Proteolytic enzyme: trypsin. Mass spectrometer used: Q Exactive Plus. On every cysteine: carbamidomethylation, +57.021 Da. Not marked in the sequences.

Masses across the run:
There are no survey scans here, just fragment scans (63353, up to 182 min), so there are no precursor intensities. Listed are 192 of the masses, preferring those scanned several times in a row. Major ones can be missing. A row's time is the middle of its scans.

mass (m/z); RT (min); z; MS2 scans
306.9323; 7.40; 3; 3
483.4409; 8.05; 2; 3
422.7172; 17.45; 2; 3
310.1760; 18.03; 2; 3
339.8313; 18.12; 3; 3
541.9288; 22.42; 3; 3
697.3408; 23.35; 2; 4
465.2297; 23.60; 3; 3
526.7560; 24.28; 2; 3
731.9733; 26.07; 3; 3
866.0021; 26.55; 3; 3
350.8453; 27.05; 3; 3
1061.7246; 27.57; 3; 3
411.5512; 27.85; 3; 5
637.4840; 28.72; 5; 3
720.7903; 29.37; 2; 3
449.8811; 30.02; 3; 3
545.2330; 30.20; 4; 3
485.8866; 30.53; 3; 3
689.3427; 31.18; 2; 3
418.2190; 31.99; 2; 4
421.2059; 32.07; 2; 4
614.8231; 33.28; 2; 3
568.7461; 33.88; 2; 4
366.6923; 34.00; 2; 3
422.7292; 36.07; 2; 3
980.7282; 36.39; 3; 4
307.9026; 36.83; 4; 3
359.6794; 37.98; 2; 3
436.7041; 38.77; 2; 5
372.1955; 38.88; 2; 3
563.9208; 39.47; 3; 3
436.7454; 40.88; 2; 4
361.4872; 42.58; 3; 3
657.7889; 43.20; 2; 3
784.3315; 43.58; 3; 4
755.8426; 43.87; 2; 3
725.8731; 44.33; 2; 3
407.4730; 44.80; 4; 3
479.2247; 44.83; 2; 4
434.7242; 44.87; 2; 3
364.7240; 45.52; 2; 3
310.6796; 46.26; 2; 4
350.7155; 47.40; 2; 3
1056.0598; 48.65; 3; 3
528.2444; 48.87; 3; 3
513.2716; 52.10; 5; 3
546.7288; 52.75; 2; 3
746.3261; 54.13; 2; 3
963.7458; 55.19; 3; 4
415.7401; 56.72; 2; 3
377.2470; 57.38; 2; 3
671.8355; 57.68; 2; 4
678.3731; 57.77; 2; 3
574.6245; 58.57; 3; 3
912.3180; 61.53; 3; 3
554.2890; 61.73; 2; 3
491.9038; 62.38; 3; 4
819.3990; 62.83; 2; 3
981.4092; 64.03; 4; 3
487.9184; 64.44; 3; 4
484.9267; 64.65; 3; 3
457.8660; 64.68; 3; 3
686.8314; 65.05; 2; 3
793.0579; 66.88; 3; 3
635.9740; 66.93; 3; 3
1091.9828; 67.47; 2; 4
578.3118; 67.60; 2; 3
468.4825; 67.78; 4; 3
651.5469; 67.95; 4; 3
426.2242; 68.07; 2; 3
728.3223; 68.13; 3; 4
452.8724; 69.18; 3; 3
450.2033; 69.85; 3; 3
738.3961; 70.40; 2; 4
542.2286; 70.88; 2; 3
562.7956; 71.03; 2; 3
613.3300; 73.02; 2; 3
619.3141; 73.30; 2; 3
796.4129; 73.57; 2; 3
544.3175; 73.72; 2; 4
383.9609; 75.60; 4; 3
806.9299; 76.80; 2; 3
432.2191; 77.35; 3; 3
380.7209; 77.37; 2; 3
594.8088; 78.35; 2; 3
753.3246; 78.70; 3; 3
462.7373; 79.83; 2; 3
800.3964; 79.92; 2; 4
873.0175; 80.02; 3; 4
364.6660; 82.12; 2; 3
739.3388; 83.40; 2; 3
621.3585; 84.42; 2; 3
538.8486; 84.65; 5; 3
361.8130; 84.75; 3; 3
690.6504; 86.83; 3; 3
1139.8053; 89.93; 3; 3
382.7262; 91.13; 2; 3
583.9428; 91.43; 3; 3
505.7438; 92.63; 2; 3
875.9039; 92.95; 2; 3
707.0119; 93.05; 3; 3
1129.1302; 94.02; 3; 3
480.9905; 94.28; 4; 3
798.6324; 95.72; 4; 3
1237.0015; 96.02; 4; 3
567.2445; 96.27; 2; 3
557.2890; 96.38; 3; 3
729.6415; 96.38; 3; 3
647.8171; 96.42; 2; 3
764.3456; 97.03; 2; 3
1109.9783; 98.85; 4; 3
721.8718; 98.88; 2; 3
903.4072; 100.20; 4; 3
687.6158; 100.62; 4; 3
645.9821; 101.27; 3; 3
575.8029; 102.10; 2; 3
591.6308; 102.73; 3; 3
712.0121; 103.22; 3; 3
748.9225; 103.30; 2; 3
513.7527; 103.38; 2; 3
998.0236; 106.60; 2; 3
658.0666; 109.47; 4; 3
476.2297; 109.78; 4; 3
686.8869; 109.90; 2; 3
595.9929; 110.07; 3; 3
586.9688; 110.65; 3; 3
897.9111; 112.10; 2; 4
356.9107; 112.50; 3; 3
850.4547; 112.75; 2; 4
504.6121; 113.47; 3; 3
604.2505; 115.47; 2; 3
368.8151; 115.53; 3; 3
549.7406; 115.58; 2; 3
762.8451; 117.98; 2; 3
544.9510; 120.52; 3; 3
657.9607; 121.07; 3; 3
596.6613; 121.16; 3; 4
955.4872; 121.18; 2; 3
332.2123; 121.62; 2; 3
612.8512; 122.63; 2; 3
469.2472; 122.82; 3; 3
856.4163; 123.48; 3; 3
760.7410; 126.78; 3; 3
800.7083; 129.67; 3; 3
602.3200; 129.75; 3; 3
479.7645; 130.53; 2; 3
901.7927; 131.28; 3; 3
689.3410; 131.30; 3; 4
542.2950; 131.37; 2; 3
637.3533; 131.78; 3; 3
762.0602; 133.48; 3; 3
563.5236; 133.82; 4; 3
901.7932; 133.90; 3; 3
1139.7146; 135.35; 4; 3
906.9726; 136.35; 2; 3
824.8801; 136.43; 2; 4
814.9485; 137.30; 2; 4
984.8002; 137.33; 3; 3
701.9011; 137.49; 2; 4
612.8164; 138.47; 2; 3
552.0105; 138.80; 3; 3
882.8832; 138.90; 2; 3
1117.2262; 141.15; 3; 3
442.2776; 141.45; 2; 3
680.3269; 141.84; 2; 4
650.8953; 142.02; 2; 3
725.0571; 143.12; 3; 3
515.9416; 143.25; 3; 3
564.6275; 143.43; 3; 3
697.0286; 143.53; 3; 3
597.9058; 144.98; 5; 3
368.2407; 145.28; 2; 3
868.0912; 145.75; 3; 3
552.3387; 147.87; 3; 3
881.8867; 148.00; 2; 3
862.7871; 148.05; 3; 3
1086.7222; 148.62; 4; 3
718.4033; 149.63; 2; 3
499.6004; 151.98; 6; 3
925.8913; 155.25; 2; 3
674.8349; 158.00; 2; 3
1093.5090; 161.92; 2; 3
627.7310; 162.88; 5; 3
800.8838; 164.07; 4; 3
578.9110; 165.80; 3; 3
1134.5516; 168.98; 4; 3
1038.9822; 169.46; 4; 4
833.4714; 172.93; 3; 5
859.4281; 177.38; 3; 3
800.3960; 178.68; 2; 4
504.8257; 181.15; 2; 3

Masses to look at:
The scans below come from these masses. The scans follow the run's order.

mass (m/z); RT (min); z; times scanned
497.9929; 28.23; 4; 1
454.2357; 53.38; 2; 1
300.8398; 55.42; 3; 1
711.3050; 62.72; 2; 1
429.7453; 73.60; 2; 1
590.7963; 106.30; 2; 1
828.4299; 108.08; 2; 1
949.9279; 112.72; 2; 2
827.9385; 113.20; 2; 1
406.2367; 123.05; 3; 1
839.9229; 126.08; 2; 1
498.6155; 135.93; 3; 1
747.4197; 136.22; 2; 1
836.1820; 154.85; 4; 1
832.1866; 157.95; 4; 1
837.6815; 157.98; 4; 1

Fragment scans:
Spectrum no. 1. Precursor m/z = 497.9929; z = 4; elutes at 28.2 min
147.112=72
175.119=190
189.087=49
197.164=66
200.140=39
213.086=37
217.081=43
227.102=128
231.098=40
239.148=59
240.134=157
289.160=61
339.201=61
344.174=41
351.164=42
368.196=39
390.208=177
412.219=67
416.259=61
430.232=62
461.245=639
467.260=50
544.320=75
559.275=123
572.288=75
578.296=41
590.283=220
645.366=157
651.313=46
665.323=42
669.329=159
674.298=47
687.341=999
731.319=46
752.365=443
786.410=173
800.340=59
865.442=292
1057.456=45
Top candidate: KATEEDGSEQKVPEATNR [0.99]
Peak identities:
175.12,y1+
189.09,internal SE-CO
200.14,b2+
213.09,internal TE-H2O
217.08,internal SE
227.10,internal PE
231.10,internal TE
289.16,y2+
344.17,y6++
390.21,y3+
412.22,b4-H2O+
430.23,b4+
461.25,y4+
559.28,b5+
590.28,y5+
669.33,y6-H2O+
674.30,b6+
687.34,y6+
731.32,b7+
786.41,y7+
800.34,b8-H2O+

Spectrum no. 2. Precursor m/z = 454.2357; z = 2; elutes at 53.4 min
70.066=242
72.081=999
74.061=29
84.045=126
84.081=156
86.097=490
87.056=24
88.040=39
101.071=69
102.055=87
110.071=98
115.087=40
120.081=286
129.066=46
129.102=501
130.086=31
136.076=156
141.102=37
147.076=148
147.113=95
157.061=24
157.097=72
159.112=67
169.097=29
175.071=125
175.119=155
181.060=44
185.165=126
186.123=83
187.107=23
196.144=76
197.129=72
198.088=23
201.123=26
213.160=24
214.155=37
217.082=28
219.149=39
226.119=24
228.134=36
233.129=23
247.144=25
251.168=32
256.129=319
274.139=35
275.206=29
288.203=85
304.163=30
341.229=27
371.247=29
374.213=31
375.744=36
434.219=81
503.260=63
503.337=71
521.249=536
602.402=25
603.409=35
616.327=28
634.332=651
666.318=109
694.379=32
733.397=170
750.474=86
Top candidate: SSVLSCVR [0.99]
Peak identities:
72.08,V immonium
86.10,L/I immonium
147.08,a2+
157.06,b2-H2O+
159.11,internal SV-CO
169.10,internal SV-H2O
175.07,b2+
175.12,y1+
185.17,internal VL-CO
187.11,internal SV
201.12,internal LS
213.16,internal VL
256.13,b3-H2O+
274.14,b3+
434.22,y3+
521.25,y4+
616.33,y5-H2O+
634.33,y5+
733.40,y6+

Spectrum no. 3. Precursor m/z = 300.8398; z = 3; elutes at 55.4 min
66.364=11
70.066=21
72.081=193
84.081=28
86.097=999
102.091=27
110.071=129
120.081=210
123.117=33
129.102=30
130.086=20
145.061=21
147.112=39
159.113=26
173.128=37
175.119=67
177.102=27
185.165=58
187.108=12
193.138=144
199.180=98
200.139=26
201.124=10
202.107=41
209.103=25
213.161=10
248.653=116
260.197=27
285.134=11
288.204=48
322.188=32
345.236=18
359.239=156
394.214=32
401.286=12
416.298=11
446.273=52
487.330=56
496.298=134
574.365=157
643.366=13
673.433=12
Top candidate: LSGFHALR [0.99]
Peak identities:
86.10,L/I immonium
110.07,H immonium
120.08,F immonium
145.06,internal SG
173.13,a2+
175.12,y1+
201.12,b2+
209.10,internal HA
248.65,y4++
285.13,internal FH
288.20,y2+
322.19,y5++
359.24,y3+
394.21,y7++
496.30,y4+
643.37,y5+

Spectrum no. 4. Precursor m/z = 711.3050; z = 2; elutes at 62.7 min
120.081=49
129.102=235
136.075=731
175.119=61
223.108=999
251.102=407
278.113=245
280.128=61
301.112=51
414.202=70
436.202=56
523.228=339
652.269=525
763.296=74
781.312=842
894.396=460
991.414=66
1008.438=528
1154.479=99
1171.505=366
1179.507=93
Top candidate: SYYNLEESCTR [0.99]
Peak identities:
136.08,Y immonium
175.12,y1+
223.11,a2+
251.10,b2+
278.11,internal YN
523.23,y4+
652.27,y5+
763.30,y6-H2O+
781.31,y6+
894.40,y7+
991.41,y8-NH3+
1008.44,y8+
1154.48,y9-NH3+
1171.51,y9+

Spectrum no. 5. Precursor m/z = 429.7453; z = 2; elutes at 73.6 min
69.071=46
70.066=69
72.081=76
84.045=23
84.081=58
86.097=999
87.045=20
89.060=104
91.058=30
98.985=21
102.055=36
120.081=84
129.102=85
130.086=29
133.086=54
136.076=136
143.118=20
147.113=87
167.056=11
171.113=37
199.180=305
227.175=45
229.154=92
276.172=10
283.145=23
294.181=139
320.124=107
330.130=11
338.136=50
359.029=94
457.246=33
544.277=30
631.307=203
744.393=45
Top candidate: IISSYFK as its M+1 isotope [0.99]
Peak identities:
84.08,K-NH3 immonium
86.10,L/I immonium
120.08,F immonium
129.10,y1-H2O+
130.09,y1-NH3+
136.08,Y immonium
147.11,y1+
199.18,a2+
227.18,b2+
276.17,y2-H2O+
294.18,y2+
320.12,internal SSY-H2O
338.14,internal SSY
457.25,y3+
544.28,y4+
631.31,y5+
744.39,y6+

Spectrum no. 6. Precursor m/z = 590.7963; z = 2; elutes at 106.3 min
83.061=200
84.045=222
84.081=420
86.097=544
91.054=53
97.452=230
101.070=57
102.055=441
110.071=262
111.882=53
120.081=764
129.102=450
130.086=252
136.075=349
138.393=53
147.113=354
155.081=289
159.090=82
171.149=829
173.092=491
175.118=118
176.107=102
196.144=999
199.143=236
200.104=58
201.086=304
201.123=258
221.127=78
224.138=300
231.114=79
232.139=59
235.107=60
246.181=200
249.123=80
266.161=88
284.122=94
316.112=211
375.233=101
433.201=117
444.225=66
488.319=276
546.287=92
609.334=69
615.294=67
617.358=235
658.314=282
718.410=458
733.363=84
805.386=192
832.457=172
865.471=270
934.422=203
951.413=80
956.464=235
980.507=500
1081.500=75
Top candidate: AEDFTEILSR [0.99]
Peak identities:
84.05,E-H2O immonium
86.10,L/I immonium
102.06,E immonium
120.08,F immonium
173.09,a2+
175.12,y1+
201.09,b2+
316.11,b3+
375.23,y3+
488.32,y4+
617.36,y5+
718.41,y6+
865.47,y7+
980.51,y8+

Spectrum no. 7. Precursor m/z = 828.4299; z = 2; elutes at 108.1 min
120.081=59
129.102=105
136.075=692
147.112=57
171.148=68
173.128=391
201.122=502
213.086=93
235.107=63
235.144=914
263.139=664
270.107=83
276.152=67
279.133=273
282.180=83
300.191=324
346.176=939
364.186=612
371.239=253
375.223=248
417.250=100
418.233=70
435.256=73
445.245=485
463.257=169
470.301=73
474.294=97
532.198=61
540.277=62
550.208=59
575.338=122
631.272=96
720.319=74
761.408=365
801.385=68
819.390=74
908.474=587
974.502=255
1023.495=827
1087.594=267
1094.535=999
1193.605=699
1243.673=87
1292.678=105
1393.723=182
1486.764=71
Top candidate: YVTVVAN[+0.9840]FGETVVEK [0.99]
Peak identities:
120.08,F immonium
129.10,y1-H2O+
136.08,Y immonium
147.11,y1+
173.13,internal VT-CO
201.12,internal VT
235.14,a2+
263.14,b2+
276.15,y2+
282.18,internal VTV-H2O
300.19,internal VTV
346.18,b3-H2O+
364.19,b3+
375.22,y3+
445.25,b4-H2O+
463.26,b4+
474.29,y4+
575.34,y5+
761.41,y7+
908.47,y8+
1023.50,y9+
1094.54,y10+
1193.61,y11+
1292.68,y12+
1393.72,y13+

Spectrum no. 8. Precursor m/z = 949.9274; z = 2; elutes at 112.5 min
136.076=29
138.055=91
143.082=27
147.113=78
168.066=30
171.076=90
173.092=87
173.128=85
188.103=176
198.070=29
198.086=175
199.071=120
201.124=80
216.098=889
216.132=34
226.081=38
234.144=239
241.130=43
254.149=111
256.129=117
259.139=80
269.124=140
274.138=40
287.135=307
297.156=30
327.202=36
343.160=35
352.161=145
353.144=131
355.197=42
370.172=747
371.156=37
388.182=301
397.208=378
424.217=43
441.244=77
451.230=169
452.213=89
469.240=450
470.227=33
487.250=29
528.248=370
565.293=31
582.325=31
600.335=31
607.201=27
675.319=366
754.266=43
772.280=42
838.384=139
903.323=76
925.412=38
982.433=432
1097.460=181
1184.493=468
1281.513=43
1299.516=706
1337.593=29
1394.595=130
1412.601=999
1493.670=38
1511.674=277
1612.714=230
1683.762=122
Top candidate: NTATVLDSDGSYFMYSK [0.99]
Peak identities:
136.08,Y immonium
147.11,y1+
173.09,internal TA
173.13,internal TV-CO
188.10,a2+
198.09,b2-H2O+
199.07,b2-NH3+
201.12,internal TV
216.10,b2+
216.13,y2-H2O+
234.14,y2+
256.13,internal TAT-H2O
259.14,a3+
269.12,b3-H2O+
274.14,internal TAT
287.14,b3+
370.17,b4-H2O+
371.16,b4-NH3+
388.18,b4+
397.21,y3+
469.24,b5-H2O+
470.23,b5-NH3+
487.25,b5+
528.25,y4+
582.33,b6-H2O+
600.34,b6+
675.32,y5+
838.38,y6+
925.41,y7+
982.43,y8+
1097.46,y9+
1184.49,y10+
1281.51,y11-H2O+
1299.52,y11+
1394.60,y12-H2O+
1412.60,y12+
1493.67,y13-H2O+
1511.67,y13+
1612.71,y14+
1683.76,y15+

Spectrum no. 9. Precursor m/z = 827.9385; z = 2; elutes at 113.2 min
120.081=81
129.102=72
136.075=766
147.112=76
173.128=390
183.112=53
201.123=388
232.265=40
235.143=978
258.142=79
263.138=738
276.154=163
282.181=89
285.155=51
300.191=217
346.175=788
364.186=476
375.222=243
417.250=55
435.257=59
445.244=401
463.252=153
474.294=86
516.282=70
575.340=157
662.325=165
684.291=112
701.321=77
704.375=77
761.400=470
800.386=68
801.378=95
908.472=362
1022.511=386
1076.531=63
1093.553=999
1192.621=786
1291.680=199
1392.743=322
Compared with scan 7, this peptide measures about 0.98 Da lighter. Shared peaks include scan 7's b4+, y1+, y2+, y3+, y4+, y5+, y7+ and y8+. Shifted by that mass: that scan's y9+ to 1022.51, y10+ to 1093.55, y11+ to 1192.62, y12+ to 1291.68, y13+ to 1392.74.
Top candidate: YVTVVANFGETVVEK [0.99]
Peak identities:
120.08,F immonium
129.10,y1-H2O+
136.08,Y immonium
147.11,y1+
173.13,internal VT-CO
183.11,internal VT-H2O
201.12,internal VT
235.14,a2+
258.14,y2-H2O+
263.14,b2+
276.15,y2+
282.18,internal VTV-H2O
285.16,internal VAN
300.19,internal VTV
346.18,b3-H2O+
364.19,b3+
375.22,y3+
435.26,a4+
445.24,b4-H2O+
463.25,b4+
474.29,y4+
575.34,y5+
704.38,y6+
761.40,y7+
908.47,y8+
1022.51,y9+
1076.53,y10-NH3+
1093.55,y10+
1192.62,y11+
1291.68,y12+
1392.74,y13+

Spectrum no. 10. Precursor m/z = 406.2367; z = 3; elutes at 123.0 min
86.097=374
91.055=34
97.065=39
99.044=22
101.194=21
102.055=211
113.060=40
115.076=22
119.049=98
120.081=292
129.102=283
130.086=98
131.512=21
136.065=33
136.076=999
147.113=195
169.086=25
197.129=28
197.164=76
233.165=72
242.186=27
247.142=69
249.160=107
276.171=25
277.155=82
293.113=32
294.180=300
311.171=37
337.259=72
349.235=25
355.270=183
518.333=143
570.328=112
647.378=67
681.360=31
Top candidate: KLIYEYLFK [0.99]
Peak identities:
86.10,L/I immonium
102.06,E immonium
120.08,F immonium
129.10,y1-H2O+
130.09,y1-NH3+
136.08,Y immonium
147.11,y1+
242.19,b2+
276.17,y2-H2O+
277.16,y2-NH3+
293.11,internal YE
294.18,y2+
337.26,b3-H2O+
355.27,b3+
518.33,b4+
570.33,y4+
647.38,b5+
681.36,y5-H2O+

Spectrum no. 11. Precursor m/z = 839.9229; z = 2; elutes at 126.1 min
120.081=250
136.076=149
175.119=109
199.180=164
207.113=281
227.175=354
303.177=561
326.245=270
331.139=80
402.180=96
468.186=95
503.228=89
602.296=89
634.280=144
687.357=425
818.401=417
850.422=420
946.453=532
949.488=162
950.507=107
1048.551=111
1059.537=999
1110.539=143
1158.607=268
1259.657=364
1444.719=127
Top candidate: SFGGATVLQALSEDQR [0.99]
Peak identities:
120.08,F immonium
175.12,y1+
207.11,a2+
303.18,y2+
331.14,b4-H2O+
402.18,b5-H2O+
503.23,b6-H2O+
602.30,b7-H2O+
634.28,y5+
818.40,y7+
946.45,y8+
1059.54,y9+
1158.61,y10+
1259.66,y11+
1444.72,y14+

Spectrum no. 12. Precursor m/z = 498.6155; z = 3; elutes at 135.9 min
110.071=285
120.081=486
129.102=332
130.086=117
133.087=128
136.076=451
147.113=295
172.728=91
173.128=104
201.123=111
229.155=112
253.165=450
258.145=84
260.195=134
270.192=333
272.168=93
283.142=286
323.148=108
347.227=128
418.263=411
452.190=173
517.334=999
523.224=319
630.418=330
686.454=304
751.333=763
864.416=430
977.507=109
Top candidate: NAHEALDLLVASIK [0.99]
Peak identities:
110.07,H immonium
129.10,y1-H2O+
130.09,y1-NH3+
147.11,y1+
201.12,y4-NH3++
258.15,internal VAS
260.20,y2+
323.15,b3+
347.23,y3+
418.26,y4+
452.19,b4+
517.33,y5+
523.22,b5+
630.42,y6+
751.33,b7+
864.42,b8+
977.51,b9+

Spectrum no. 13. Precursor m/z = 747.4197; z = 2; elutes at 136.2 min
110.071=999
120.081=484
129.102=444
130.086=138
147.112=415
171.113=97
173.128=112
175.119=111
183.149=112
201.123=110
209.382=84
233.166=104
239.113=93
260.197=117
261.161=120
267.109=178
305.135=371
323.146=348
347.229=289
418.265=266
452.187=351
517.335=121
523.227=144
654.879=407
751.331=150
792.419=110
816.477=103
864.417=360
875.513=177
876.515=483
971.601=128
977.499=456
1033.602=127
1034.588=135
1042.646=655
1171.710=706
The same neutral mass as scan 12, in a different charge state and at about the same time. The peaks in common include scan 12's b7+, b8+, b9+, y1+, y2+, y3+, y4+ and y5+.
Top candidate: NAHEALDLLVASIK [0.99]
Peak identities:
110.07,H immonium
129.10,y1-H2O+
130.09,y1-NH3+
147.11,y1+
171.11,internal VA
173.13,internal SI-CO
201.12,internal SI
239.11,internal HE-CO
260.20,y2+
267.11,internal HE
305.14,b3-H2O+
323.15,b3+
347.23,y3+
418.27,y4+
452.19,b4+
517.34,y5+
523.23,b5+
654.88,y12++
751.33,b7+
864.42,b8+
971.60,y9+
977.50,b9+
1042.65,y10+
1171.71,y11+

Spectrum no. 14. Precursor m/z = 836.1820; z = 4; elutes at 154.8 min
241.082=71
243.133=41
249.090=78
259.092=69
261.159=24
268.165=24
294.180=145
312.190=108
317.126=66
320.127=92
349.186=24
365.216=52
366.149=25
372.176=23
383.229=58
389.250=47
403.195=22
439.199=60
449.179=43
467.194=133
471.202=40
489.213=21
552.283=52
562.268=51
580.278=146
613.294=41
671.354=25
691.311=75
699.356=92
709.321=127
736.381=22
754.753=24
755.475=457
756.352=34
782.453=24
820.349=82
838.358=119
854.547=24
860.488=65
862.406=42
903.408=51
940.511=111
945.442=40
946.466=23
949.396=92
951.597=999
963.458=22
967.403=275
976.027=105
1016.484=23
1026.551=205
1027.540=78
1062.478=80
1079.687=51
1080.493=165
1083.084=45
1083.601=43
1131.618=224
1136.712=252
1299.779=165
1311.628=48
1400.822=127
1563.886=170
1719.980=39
Top candidate: TM[+15.9949]AFLEEELPITACGVYTYGKPVPGLVTLR [0.99]
Peak identities:
241.08,internal EE-H2O
243.13,internal LE
249.09,b2+
259.09,internal EE
261.16,internal FL
268.17,internal PGL
294.18,internal PVP
312.19,internal PIT
317.13,internal CGV
320.13,b3+
349.19,internal YGK
366.15,internal M[+15.9949]AF
372.18,internal LEE
383.23,internal PITA
389.25,y3+
403.20,b4-CH4SO+
439.20,a4+
449.18,b4-H2O+
467.19,b4+
552.28,a5+
562.27,b5-H2O+
580.28,b5+
691.31,b6-H2O+
709.32,b6+
754.75,y21+++
755.48,y7+
782.45,y14++
820.35,b7-H2O+
838.36,b7+
854.55,y8+
860.49,y16++
903.41,b8-CH4SO+
940.51,y17++
949.40,b8-H2O+
951.60,y9+
967.40,b8+
976.03,y18++
1026.55,y19++
1062.48,b9-H2O+
1079.69,y10+
1080.49,b9+
1083.08,y20++
1131.62,y21++
1136.71,y11+
1299.78,y12+
1400.82,y13+
1563.89,y14+
1719.98,y16+

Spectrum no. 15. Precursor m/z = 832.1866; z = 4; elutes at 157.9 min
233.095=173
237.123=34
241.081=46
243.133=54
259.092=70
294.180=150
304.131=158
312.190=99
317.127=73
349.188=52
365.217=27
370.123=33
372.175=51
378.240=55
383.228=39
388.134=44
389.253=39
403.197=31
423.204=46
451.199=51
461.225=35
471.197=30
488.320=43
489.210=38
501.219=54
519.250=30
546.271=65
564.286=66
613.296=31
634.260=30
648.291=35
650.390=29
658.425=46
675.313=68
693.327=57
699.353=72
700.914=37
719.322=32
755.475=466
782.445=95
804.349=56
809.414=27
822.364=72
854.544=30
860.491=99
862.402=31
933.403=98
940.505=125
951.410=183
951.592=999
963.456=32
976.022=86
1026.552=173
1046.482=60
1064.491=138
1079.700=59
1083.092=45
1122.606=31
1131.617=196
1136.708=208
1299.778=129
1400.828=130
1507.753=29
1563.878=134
Relative to scan 14, the neutral mass is about 15.98 Da lighter. Shared peaks include scan 14's y14+, y14++, y16++, y17++, y18++, y19++, y20++ and y21++. Moved by the same mass: that scan's b5+ to 564.29, b6+ to 693.33, b7+ to 822.36, b8+ to 951.41, b9+ to 1064.49.
Top candidate: TMAFLEEELPITACGVYTYGKPVPGLVTLR [0.99]
Peak identities:
233.10,b2+
241.08,internal EE-H2O
243.13,internal LE
259.09,internal EE
294.18,internal PVP
304.13,b3+
312.19,internal PIT
317.13,internal CGV
349.19,internal YGK
370.12,internal EEE-H2O
372.18,internal LEE
378.24,y7++
383.23,internal PITA
388.13,internal EEE
389.25,y3+
423.20,a4+
451.20,b4+
488.32,y4+
501.22,internal LEEE
546.27,b5-H2O+
564.29,b5+
650.39,y12++
658.43,y6+
675.31,b6-H2O+
693.33,b6+
700.91,y13++
755.48,y7+
782.45,y14++
804.35,b7-H2O+
822.36,b7+
854.54,y8+
860.49,y16++
933.40,b8-H2O+
940.51,y17++
951.41,b8+
951.59,y9+
976.02,y18++
1026.55,y19++
1046.48,b9-H2O+
1064.49,b9+
1079.70,y10+
1083.09,y20++
1122.61,y21-H2O++
1131.62,y21++
1136.71,y11+
1299.78,y12+
1400.83,y13+
1563.88,y14+

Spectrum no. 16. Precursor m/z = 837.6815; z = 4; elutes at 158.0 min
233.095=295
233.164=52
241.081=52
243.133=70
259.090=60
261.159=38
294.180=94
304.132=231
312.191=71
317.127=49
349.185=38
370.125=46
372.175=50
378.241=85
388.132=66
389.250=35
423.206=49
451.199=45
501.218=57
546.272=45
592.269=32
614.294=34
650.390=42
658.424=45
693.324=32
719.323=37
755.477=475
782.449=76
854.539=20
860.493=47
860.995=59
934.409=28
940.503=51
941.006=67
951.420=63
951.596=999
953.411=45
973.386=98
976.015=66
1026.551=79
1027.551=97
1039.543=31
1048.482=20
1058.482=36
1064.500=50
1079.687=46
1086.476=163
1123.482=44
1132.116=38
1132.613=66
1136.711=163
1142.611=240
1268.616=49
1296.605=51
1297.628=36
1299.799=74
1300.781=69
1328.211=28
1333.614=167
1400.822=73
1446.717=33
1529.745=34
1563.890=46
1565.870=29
Compared with scan 15, this peptide measures about 21.98 Da heavier. Recurring here: that scan's y12++, y13+, y14+, y14++, y16++, y17++, y18++ and y19++. Moved by the same mass: scan 15's b8+ to 973.39, b9+ to 1086.48.
Top candidate: TMAFLEEELPITACGVYTYGKPVPGLVTLR + a sodium ion in place of a proton (+21.982 Da) (site open) [0.90]
Peak identities:
233.10,b2+
233.16,internal FL-CO
241.08,internal EE-H2O
243.13,internal LE
259.09,internal EE
261.16,internal FL
294.18,internal PVP
304.13,b3+
312.19,internal PIT
317.13,internal CGV
349.19,internal YGK
372.18,internal LEE
378.24,y7++
389.25,y3+
423.21,a4+
451.20,b4+
546.27,b5-H2O+
650.39,y12++
658.42,y6+
693.32,b6+
755.48,y7+
782.45,y14++
854.54,y8+
860.49,y16++
861.00,y16++ isotope
940.50,y17++
941.01,y17++ isotope
951.60,y9+
973.39,b8+
976.02,y18++
1026.55,y19++
1058.48,a9+
1079.69,y10+
1086.48,b9+
1136.71,y11+
1268.62,a11+
1296.61,b11+
1328.21,y24++
1400.82,y13+
1563.89,y14+

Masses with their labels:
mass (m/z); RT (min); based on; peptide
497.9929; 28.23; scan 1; KATEEDGSEQKVPEATNR
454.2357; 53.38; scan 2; SSVLSCVR
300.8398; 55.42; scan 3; LSGFHALR
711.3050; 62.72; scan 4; SYYNLEESCTR
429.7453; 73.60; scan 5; IISSYFK as its M+1 isotope
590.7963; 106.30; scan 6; AEDFTEILSR
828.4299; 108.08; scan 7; YVTVVAN[+0.9840]FGETVVEK
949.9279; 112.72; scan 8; NTATVLDSDGSYFMYSK
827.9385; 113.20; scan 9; YVTVVANFGETVVEK
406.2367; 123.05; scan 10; KLIYEYLFK
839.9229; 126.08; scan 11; SFGGATVLQALSEDQR
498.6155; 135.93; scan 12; NAHEALDLLVASIK
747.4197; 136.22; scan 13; NAHEALDLLVASIK
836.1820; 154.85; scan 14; TM[+15.9949]AFLEEELPITACGVYTYGKPVPGLVTLR
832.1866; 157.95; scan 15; TMAFLEEELPITACGVYTYGKPVPGLVTLR
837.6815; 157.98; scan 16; TMAFLEEELPITACGVYTYGKPVPGLVTLR, carrying a sodium ion in place of a proton (+21.982 Da) at an undetermined site